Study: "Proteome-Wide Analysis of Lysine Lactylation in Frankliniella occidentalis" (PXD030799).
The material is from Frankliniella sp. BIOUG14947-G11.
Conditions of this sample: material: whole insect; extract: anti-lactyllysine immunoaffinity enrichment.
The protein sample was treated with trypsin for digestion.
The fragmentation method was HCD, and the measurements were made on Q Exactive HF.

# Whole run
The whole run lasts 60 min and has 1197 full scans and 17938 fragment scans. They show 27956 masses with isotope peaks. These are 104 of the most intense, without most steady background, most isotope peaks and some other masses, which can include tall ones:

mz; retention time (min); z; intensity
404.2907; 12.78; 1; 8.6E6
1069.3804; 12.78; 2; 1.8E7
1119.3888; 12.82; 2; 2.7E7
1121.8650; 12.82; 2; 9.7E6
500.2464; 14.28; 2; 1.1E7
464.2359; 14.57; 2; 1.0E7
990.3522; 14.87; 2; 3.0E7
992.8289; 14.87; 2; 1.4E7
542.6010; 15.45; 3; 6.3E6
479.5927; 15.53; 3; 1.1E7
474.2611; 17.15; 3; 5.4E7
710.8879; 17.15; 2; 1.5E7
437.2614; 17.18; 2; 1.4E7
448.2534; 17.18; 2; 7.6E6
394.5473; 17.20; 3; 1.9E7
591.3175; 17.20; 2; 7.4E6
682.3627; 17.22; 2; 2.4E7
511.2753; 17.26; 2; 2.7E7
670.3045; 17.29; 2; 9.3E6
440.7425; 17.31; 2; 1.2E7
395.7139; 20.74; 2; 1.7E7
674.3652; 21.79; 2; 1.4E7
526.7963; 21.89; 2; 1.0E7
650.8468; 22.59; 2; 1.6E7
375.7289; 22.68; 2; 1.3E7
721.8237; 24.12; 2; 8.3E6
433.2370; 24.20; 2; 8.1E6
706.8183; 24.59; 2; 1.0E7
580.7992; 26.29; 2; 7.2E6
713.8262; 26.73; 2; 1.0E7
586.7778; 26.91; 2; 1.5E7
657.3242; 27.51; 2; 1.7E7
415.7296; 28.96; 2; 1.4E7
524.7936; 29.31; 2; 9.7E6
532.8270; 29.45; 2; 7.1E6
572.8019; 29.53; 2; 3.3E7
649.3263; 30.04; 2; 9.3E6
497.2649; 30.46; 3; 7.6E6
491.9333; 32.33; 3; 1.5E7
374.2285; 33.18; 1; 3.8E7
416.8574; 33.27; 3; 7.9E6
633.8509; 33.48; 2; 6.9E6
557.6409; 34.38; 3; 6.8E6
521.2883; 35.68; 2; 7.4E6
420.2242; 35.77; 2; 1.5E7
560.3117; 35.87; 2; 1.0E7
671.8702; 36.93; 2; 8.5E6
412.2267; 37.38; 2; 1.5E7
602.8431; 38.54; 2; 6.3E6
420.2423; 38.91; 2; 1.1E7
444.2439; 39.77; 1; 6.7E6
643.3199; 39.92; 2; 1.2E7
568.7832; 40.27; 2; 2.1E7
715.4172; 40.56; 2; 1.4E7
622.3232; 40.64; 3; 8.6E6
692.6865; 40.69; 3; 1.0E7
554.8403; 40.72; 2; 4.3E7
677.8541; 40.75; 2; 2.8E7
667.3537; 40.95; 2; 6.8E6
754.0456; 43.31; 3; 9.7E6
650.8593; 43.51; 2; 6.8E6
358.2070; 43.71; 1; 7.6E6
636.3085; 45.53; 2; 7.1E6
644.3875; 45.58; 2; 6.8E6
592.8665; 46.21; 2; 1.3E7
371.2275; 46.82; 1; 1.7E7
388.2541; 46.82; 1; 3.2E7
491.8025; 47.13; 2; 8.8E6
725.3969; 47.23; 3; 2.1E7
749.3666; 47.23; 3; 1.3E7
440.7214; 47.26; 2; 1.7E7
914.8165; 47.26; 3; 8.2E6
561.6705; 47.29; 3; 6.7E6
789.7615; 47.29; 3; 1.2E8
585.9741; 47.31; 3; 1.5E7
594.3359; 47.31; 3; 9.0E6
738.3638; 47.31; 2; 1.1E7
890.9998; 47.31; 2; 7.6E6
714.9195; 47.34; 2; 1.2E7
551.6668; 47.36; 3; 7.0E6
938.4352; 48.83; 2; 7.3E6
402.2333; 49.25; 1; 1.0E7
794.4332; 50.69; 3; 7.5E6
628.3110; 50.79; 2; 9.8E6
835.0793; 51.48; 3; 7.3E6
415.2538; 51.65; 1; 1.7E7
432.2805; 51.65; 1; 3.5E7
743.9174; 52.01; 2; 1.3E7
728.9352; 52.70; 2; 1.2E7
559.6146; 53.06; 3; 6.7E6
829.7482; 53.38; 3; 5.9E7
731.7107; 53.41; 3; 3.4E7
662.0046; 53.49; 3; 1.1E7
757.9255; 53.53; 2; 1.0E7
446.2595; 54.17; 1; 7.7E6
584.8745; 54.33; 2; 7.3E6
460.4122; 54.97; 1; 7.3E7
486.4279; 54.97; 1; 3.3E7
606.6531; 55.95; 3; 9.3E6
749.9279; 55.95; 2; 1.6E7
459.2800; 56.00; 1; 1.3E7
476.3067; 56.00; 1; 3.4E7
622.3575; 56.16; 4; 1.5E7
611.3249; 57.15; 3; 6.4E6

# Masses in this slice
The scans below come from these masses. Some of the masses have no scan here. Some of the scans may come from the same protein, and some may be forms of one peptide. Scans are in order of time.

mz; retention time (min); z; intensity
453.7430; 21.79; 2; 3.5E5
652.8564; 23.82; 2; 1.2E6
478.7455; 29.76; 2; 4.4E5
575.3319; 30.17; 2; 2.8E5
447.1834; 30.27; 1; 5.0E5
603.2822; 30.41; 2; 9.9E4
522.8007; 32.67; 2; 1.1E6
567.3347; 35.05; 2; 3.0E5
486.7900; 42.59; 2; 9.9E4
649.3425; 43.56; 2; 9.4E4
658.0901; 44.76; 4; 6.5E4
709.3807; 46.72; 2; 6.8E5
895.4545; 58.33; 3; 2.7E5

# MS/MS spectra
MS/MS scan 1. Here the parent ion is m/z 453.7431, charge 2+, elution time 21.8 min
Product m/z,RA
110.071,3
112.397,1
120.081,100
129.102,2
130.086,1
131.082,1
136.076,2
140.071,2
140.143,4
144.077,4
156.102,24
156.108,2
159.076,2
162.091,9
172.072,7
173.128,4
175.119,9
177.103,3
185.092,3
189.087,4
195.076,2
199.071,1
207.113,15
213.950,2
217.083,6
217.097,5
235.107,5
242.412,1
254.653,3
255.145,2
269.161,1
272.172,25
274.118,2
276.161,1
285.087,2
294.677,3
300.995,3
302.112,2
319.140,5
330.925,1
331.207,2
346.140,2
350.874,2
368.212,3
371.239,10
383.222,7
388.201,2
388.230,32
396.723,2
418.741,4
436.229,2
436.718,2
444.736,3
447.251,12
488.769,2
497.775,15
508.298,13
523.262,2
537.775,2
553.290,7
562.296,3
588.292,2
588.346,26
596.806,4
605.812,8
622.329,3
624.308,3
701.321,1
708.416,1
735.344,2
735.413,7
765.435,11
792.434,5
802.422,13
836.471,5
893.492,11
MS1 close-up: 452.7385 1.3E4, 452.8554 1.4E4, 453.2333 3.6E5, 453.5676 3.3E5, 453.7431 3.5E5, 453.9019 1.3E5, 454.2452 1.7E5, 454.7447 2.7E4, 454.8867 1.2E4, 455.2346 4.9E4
Hits:
- NGFK(lac)GGVR (90%)
Annotation: 175.119 -> y1, 331.207 -> y3, 388.230 -> y4, 588.346 -> y5, 294.677 -> y5²⁺, 735.413 -> y6, 368.212 -> y6²⁺, 792.434 -> y7, 396.723 -> y7²⁺, 172.072 -> b2, 319.140 -> b3, 302.112 -> b3-NH3, 144.077 -> a2, 444.736 -> p-H2O²⁺, 120.081 -> imm F

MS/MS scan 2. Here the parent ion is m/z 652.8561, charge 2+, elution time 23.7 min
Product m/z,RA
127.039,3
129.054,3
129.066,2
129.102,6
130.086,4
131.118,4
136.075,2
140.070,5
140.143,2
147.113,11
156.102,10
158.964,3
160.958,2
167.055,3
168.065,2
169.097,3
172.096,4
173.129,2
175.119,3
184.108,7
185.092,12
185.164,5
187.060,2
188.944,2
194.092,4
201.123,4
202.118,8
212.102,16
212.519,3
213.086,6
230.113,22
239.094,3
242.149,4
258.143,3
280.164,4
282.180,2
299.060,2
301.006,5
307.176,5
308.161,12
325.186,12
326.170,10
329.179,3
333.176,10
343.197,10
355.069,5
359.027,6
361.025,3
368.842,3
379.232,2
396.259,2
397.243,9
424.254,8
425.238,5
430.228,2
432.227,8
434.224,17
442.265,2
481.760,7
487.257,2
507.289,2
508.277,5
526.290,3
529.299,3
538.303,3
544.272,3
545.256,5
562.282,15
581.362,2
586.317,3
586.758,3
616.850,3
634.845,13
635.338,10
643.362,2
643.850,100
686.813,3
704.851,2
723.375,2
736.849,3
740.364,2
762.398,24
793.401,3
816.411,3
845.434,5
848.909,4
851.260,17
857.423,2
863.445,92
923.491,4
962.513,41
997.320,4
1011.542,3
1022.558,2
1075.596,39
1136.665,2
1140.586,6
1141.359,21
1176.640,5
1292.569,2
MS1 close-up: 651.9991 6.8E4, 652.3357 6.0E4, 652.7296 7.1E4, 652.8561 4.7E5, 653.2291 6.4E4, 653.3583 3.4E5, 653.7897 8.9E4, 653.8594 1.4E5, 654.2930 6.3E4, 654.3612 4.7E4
Hits:
- QTLVTK(lac)QTGEK (90%)
Annotation: 147.113 -> y1, 333.176 -> y3, 434.224 -> y4, 562.282 -> y5, 762.398 -> y6, 863.445 -> y7, 432.227 -> y7²⁺, 962.513 -> y8, 481.760 -> y8²⁺, 1075.596 -> y9, 538.303 -> y9²⁺, 1176.640 -> y10, 230.113 -> b2, 343.197 -> b3, 442.265 -> b4, 129.102 -> y1-H2O, 130.086 -> y1-NH3, 258.143 -> y2-H2O, 544.272 -> y5-H2O, 545.256 -> y5-NH3, 845.434 -> y7-H2O, 529.299 -> y9-H2O²⁺, 212.102 -> b2-H2O, 213.086 -> b2-NH3, 325.186 -> b3-H2O, 326.170 -> b3-NH3, 424.254 -> b4-H2O, 425.238 -> b4-NH3, 526.290 -> b5-NH3, 1011.542 -> b9-H2O, 1140.586 -> b10-H2O, 202.118 -> a2, 643.850 -> p-H2O²⁺, 173.129 -> VT-CO internal, 201.123 -> VT internal, 329.179 -> K(lac)Q internal, 430.228 -> TK(lac)Q internal

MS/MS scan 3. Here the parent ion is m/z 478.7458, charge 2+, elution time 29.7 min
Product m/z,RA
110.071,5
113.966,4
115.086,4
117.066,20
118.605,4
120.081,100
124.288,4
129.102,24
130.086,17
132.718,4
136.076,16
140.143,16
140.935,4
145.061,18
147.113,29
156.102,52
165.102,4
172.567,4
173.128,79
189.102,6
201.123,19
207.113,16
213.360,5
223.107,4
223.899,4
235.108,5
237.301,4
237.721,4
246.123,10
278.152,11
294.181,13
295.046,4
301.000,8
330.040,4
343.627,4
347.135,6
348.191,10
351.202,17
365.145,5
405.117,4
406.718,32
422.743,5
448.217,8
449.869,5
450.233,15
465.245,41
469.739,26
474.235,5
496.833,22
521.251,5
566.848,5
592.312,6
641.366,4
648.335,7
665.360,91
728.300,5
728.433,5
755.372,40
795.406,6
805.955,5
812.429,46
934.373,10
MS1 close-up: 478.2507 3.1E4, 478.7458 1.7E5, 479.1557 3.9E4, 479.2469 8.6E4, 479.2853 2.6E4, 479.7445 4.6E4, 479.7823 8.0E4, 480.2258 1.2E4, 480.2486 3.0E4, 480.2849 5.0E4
Hits:
- GSFK(lac)NGFK (90%)
Annotation: 147.113 -> y1, 294.181 -> y2, 351.202 -> y3, 465.245 -> y4, 665.360 -> y5, 812.429 -> y6, 406.718 -> y6²⁺, 450.233 -> y7²⁺, 145.061 -> b2, 129.102 -> y1-H2O, 130.086 -> y1-NH3, 448.217 -> y4-NH3, 648.335 -> y5-NH3, 795.406 -> y6-NH3, 474.235 -> b4-H2O, 117.066 -> a2, 469.739 -> p-H2O²⁺, 207.113 -> SF-CO internal, 235.108 -> SF internal, 348.191 -> FK(lac) internal, 120.081 -> imm F

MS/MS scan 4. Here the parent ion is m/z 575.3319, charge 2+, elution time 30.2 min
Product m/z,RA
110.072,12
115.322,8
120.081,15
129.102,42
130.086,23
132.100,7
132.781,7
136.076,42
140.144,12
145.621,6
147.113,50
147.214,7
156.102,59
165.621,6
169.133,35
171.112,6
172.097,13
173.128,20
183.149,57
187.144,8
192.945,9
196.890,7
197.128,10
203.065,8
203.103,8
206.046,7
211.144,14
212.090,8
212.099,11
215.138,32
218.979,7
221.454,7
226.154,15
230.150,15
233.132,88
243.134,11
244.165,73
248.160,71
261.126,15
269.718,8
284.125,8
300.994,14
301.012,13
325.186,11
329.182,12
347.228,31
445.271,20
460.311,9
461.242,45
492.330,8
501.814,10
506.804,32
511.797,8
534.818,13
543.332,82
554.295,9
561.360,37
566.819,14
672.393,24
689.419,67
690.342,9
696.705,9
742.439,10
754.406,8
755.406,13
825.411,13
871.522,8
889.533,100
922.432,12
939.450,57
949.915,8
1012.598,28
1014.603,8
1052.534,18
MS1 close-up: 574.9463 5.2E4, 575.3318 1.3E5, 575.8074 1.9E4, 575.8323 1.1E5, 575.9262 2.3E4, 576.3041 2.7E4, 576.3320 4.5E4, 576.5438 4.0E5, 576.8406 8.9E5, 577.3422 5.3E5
Hits:
- M(ox)LK(lac)QTLVTK (90%)
Annotation: 147.113 -> y1, 248.160 -> y2, 347.228 -> y3, 460.311 -> y4, 561.360 -> y5, 689.419 -> y6, 889.533 -> y7, 445.271 -> y7²⁺, 501.814 -> y8²⁺, 261.126 -> b2, 461.242 -> b3, 690.342 -> b5, 129.102 -> y1-H2O, 130.086 -> y1-NH3, 230.150 -> y2-H2O, 672.393 -> y6-NH3, 871.522 -> y7-H2O, 197.128 -> b2-CH4SO, 233.132 -> a2, 543.332 -> p-CH4SO²⁺, 566.819 -> p-NH3²⁺

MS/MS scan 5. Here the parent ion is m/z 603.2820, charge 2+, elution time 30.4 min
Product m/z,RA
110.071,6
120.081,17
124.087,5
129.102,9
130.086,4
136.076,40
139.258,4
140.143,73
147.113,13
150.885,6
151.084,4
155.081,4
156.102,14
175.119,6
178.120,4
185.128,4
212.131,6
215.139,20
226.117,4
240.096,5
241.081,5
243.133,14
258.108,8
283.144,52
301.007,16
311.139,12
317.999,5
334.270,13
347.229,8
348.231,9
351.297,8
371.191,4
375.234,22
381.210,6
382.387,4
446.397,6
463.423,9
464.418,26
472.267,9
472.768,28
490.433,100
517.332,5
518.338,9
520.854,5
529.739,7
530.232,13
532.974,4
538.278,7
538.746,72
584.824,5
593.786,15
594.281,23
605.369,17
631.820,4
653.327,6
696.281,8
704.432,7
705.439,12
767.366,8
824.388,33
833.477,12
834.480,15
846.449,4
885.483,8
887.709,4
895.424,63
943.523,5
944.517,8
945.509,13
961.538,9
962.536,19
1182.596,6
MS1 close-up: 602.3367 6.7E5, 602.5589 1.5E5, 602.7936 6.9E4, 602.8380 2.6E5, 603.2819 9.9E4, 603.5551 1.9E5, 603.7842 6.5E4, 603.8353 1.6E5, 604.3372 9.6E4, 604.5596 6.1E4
Hits:
- YFAGNYDK(lac)R (90%)
Annotation: 175.119 -> y1, 375.234 -> y2, 653.327 -> y4, 767.366 -> y5, 824.388 -> y6, 895.424 -> y7, 311.139 -> b2, 283.144 -> a2, 594.281 -> p-H2O²⁺, 120.081 -> imm F, 136.076 -> imm Y

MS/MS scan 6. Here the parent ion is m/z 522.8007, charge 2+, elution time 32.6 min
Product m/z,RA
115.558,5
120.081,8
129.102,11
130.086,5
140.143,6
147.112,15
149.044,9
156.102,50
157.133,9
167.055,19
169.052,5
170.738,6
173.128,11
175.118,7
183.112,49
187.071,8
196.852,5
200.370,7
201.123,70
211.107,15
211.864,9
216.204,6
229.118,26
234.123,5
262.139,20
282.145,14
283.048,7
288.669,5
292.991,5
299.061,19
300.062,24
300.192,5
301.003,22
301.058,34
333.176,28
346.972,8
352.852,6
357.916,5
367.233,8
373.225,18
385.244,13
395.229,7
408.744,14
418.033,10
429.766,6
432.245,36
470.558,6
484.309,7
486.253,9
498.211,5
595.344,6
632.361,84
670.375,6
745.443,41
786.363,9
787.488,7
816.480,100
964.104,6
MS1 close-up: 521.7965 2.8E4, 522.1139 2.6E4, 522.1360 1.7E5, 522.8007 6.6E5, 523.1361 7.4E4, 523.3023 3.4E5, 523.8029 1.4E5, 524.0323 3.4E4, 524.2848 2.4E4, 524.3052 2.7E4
Hits:
- EVALK(lac)VADK (90%)
Annotation: 147.112 -> y1, 262.139 -> y2, 333.176 -> y3, 432.245 -> y4, 632.361 -> y5, 745.443 -> y6, 373.225 -> y6²⁺, 816.480 -> y7, 408.744 -> y7²⁺, 229.118 -> b2, 129.102 -> y1-H2O, 130.086 -> y1-NH3, 211.107 -> b2-H2O, 282.145 -> b3-H2O, 395.229 -> b4-H2O, 595.344 -> b5-H2O, 201.123 -> a2, 187.071 -> AD internal, 300.192 -> K(lac)V internal, 385.244 -> ALK(lac) internal, 484.309 -> VALK(lac) internal, 486.253 -> K(lac)VAD internal

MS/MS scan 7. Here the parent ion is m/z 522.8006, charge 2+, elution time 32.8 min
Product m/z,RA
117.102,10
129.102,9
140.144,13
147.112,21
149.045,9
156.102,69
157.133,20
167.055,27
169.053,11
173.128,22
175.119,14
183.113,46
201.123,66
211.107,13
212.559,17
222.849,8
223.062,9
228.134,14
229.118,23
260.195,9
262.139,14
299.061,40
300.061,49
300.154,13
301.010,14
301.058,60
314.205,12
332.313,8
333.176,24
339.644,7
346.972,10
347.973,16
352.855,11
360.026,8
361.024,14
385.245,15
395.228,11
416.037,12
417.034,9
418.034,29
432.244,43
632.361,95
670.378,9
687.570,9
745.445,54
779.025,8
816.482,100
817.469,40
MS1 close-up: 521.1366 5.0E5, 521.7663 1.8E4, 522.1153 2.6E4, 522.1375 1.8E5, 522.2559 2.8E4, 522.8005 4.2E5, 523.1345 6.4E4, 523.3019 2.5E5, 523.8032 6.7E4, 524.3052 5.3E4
Same precursor as scan 6 and at about the same time. The peaks in common include scan 6's b2, y1, y2, y3, y4, y5, y6 and y7.
Hits:
- EVALK(lac)VADK (90%)
Annotation: 147.112 -> y1, 262.139 -> y2, 333.176 -> y3, 432.244 -> y4, 632.361 -> y5, 745.445 -> y6, 816.482 -> y7, 229.118 -> b2, 300.154 -> b3, 129.102 -> y1-H2O, 211.107 -> b2-H2O, 395.228 -> b4-H2O, 201.123 -> a2, 314.205 -> LK(lac) internal, 385.245 -> ALK(lac) internal

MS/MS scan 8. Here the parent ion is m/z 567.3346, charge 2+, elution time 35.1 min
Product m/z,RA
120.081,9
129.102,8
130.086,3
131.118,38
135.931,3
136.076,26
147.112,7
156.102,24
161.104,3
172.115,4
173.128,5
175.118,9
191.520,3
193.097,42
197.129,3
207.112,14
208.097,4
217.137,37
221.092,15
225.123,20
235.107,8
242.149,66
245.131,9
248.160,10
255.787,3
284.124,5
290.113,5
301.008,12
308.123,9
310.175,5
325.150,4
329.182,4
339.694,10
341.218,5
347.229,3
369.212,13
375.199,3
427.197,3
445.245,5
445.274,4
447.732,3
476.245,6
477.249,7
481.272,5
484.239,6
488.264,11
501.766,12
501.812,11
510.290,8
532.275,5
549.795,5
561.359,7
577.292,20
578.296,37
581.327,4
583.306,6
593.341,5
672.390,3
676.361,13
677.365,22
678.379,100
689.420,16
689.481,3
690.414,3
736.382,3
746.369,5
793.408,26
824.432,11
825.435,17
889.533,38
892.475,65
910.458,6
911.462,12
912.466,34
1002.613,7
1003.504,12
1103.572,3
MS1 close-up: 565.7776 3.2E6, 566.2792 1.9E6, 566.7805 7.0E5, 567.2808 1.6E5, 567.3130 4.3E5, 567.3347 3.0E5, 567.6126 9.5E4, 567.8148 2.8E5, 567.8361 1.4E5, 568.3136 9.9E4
Relative to scan 4, this peptide measures about 15.99 Da lighter. The peaks in common include scan 4's y1, y2, y3, y5, y6, y7, y7²⁺ and y8²⁺. Shifted by that mass: scan 4's b2 to 245.131, b3 to 445.245.
Hits:
- MLK(lac)QTLVTK (90%)
Annotation: 147.112 -> y1, 248.160 -> y2, 347.229 -> y3, 561.359 -> y5, 689.420 -> y6, 889.533 -> y7, 445.274 -> y7²⁺, 1002.613 -> y8, 501.812 -> y8²⁺, 245.131 -> b2, 445.245 -> b3, 129.102 -> y1-H2O, 130.086 -> y1-NH3, 672.390 -> y6-NH3, 217.137 -> a2

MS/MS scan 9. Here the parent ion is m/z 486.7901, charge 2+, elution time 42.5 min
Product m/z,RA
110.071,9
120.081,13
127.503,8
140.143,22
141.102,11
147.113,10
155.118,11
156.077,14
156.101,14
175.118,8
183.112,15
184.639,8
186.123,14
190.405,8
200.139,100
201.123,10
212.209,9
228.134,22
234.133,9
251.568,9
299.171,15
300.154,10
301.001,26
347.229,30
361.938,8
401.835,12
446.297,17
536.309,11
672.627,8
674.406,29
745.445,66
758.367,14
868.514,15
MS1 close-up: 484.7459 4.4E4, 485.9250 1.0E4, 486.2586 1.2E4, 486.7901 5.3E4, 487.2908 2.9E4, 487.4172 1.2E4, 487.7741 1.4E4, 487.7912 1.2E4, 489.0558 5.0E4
Hits:
- NLADLVK(lac)K (85%)
- NLADLVKK(lac) (5%)
The peaks do not settle the modification site.
Annotation for the first candidate: 147.113 -> y1, 347.229 -> y2, 446.297 -> y3, 674.406 -> y5, 745.445 -> y6, 228.134 -> b2, 299.171 -> b3, 200.139 -> a2, 300.154 -> LAD internal

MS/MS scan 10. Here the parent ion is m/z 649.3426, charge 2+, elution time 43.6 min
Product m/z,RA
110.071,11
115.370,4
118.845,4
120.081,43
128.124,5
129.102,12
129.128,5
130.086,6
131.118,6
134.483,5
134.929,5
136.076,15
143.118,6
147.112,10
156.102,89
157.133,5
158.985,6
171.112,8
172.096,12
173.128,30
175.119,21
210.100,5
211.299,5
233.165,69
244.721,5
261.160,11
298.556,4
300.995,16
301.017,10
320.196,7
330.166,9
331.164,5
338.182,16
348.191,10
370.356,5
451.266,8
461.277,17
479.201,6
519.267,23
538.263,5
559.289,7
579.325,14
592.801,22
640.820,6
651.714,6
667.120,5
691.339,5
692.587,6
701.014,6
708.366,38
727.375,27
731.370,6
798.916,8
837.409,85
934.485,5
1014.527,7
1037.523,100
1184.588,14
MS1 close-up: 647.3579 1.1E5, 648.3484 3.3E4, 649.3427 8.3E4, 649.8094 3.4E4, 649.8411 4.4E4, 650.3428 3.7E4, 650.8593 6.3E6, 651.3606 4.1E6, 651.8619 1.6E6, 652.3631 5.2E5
Hits:
- LFK(lac)EEQLYR (90%)
Annotation: 175.119 -> y1, 338.182 -> y2, 451.266 -> y3, 579.325 -> y4, 708.366 -> y5, 837.409 -> y6, 1037.523 -> y7, 519.267 -> y7²⁺, 1184.588 -> y8, 592.801 -> y8²⁺, 261.160 -> b2, 461.277 -> b3, 691.339 -> y5-NH3, 233.165 -> a2, 320.196 -> FK(lac)-CO internal, 330.166 -> K(lac)E internal, 348.191 -> FK(lac) internal, 120.081 -> imm F, 136.076 -> imm Y

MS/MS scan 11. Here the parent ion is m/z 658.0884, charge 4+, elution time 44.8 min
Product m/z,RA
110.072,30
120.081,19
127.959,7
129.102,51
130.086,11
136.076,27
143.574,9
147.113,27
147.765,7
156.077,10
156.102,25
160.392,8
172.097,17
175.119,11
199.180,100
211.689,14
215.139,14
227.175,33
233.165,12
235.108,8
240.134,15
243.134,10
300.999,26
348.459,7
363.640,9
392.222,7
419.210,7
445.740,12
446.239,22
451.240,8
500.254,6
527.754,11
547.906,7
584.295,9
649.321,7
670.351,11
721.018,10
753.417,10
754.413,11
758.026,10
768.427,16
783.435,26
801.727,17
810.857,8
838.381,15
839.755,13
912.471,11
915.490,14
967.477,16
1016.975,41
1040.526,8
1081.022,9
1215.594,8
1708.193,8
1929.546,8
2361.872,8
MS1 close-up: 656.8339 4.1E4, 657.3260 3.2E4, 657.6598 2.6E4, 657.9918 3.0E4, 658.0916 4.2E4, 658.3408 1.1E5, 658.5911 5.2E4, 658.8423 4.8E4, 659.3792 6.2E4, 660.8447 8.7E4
Hits:
- IIIEKPFGK(lac)DSDSSQELSDHLAK (30%)
- none of these (70%)
Annotation: 147.113 -> y1, 670.351 -> y6, 783.435 -> y7, 392.222 -> y7²⁺, 912.471 -> y8, 1040.526 -> y9, 1016.975 -> y18²⁺, 1081.022 -> y19²⁺, 721.018 -> y19³⁺, 801.727 -> y21³⁺, 227.175 -> b2, 129.102 -> y1-H2O, 130.086 -> y1-NH3, 199.180 -> a2, 215.139 -> IE-CO internal, 243.134 -> IE internal, 110.072 -> imm H, 120.081 -> imm F

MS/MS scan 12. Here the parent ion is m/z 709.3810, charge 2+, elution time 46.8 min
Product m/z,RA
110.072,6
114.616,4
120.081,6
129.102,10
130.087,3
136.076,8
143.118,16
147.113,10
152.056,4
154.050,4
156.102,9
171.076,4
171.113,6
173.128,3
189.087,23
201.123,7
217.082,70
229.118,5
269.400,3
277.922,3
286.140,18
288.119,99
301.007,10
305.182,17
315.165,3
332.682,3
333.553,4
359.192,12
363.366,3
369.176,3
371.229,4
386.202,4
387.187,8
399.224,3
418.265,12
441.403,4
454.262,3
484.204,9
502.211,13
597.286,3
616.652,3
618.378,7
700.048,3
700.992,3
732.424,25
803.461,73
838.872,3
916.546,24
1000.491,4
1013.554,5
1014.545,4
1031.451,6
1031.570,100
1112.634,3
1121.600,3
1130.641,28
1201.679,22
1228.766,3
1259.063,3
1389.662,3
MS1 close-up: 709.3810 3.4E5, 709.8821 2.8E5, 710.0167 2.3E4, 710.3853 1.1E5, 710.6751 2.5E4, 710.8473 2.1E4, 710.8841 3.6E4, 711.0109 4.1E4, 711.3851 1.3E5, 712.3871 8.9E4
Hits:
- SEAVDIANK(lac)LGTK (90%)
Annotation: 147.113 -> y1, 305.182 -> y3, 418.265 -> y4, 618.378 -> y5, 732.424 -> y6, 803.461 -> y7, 916.546 -> y8, 1031.570 -> y9, 1130.641 -> y10, 1201.679 -> y11, 217.082 -> b2, 288.119 -> b3, 387.187 -> b4, 502.211 -> b5, 1000.491 -> b9, 129.102 -> y1-H2O, 130.087 -> y1-NH3, 1013.554 -> y9-H2O, 1014.545 -> y9-NH3, 1112.634 -> y10-H2O, 369.176 -> b4-H2O, 484.204 -> b5-H2O, 597.286 -> b6-H2O, 189.087 -> a2, 359.192 -> a4, 143.118 -> AV-CO internal, 171.113 -> AV internal, 201.123 -> DI-CO internal, 229.118 -> DI internal, 286.140 -> AVD internal, 315.165 -> NK(lac) internal, 371.229 -> K(lac)LG internal, 386.202 -> ANK(lac) internal, 399.224 -> AVDI internal

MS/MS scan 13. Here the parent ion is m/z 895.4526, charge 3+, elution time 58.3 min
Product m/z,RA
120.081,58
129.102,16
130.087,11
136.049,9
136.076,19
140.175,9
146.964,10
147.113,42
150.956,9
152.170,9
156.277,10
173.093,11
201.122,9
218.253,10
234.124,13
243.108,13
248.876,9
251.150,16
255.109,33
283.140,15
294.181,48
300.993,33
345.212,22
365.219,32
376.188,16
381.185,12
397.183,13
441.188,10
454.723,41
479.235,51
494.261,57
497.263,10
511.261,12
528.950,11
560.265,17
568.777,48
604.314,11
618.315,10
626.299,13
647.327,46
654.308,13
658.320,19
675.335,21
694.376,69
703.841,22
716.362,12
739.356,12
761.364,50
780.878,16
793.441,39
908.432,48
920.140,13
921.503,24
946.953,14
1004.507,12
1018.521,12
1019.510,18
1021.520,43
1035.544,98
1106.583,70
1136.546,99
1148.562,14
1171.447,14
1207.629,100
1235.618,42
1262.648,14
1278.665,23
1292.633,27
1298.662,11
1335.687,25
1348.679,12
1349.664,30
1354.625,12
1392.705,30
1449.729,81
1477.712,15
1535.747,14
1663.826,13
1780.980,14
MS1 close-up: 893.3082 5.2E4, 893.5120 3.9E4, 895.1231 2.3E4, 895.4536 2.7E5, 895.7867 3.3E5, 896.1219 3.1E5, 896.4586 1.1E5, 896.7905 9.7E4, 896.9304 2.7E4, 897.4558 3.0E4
Hits:
- LHGGNPANFLDVGGGATANQVK(lac)EAFK (90%)
Annotation: 147.113 -> y1, 294.181 -> y2, 365.219 -> y3, 494.261 -> y4, 694.376 -> y5, 793.441 -> y6, 921.503 -> y7, 1035.544 -> y8, 1106.583 -> y9, 1207.629 -> y10, 604.314 -> y10²⁺, 1278.665 -> y11, 1335.687 -> y12, 1392.705 -> y13, 1449.729 -> y14, 1663.826 -> y16, 1019.510 -> y19²⁺, 251.150 -> b2, 479.235 -> b5, 647.327 -> b7, 761.364 -> b8, 381.185 -> b8²⁺, 908.432 -> b9, 454.723 -> b9²⁺, 1021.520 -> b10, 511.261 -> b10²⁺, 1136.546 -> b11, 568.777 -> b11²⁺, 1235.618 -> b12, 618.315 -> b12²⁺, 1292.633 -> b13, 1349.664 -> b14, 675.335 -> b14²⁺, 703.841 -> b15²⁺, 1477.712 -> b16, 739.356 -> b16²⁺, 129.102 -> y1-H2O, 130.087 -> y1-NH3, 1018.521 -> y8-NH3, 716.362 -> y14-H2O²⁺, 1004.507 -> b10-NH3, 560.265 -> b11-NH3²⁺, 780.878 -> b17-H2O²⁺, 173.093 -> AT internal, 243.108 -> NQ internal, 283.140 -> NPA internal, 376.188 -> FLD internal, 397.183 -> NPAN internal, 658.320 -> PANFLD internal, 120.081 -> imm F

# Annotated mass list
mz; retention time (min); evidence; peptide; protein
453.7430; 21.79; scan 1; NGFK(lac)GGVR; Succinate--CoA ligase [ADP-forming] subunit beta, mitochondrial (A0A6J1SCT2)
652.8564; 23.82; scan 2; QTLVTK(lac)QTGEK; Succinate--CoA ligase [ADP-forming] subunit beta, mitochondrial (A0A6J1SCT2)
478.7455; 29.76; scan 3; GSFK(lac)NGFK; Succinate--CoA ligase [ADP-forming] subunit beta, mitochondrial (A0A6J1SCT2)
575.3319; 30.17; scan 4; M(ox)LK(lac)QTLVTK; Succinate--CoA ligase [ADP-forming] subunit beta, mitochondrial (A0A6J1SCT2)
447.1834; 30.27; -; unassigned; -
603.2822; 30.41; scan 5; YFAGNYDK(lac)R; Glucose-6-phosphate 1-dehydrogenase (A0A6J1RR48)
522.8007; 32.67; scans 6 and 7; EVALK(lac)VADK; Succinate--CoA ligase [ADP-forming] subunit beta, mitochondrial (A0A6J1SCT2)
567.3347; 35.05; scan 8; MLK(lac)QTLVTK; Succinate--CoA ligase [ADP-forming] subunit beta, mitochondrial (A0A6J1SCT2)
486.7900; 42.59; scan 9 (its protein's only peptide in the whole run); NLADLVK(lac)K (site uncertain); V-type proton ATPase subunit C (A0A6J1S990) (rests on one peptide)
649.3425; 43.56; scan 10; LFK(lac)EEQLYR; Glucose-6-phosphate 1-dehydrogenase (A0A6J1RR48)
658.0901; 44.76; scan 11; IIIEKPFGK(lac)DSDSSQELSDHLAK (only a guess); Glucose-6-phosphate 1-dehydrogenase (A0A6J1RR48), if the peptide is right
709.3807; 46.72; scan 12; SEAVDIANK(lac)LGTK; Succinate--CoA ligase [ADP-forming] subunit beta, mitochondrial (A0A6J1SCT2)
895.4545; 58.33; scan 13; LHGGNPANFLDVGGGATANQVK(lac)EAFK; Succinate--CoA ligase [ADP-forming] subunit beta, mitochondrial (A0A6J1SCT2)

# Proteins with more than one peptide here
- Scans 1, 2, 3, 4, 6, 7, 8, 12 and 13: 7 peptides of Succinate--CoA ligase [ADP-forming] subunit beta, mitochondrial (LOC113205147, A0A6J1SCT2, Frankliniella occidentalis). These scans cover residues 68-80, 96-107, 122-135, 204-212 and 323-348 of its 449 residues.
- Scans 5 and 10: 2 peptides of Glucose-6-phosphate 1-dehydrogenase (LOC113201756, A0A6J1RR48, Frankliniella occidentalis). These scans cover residues 89-97 and 173-181 of its 501 residues. Scan 11 may belong here too.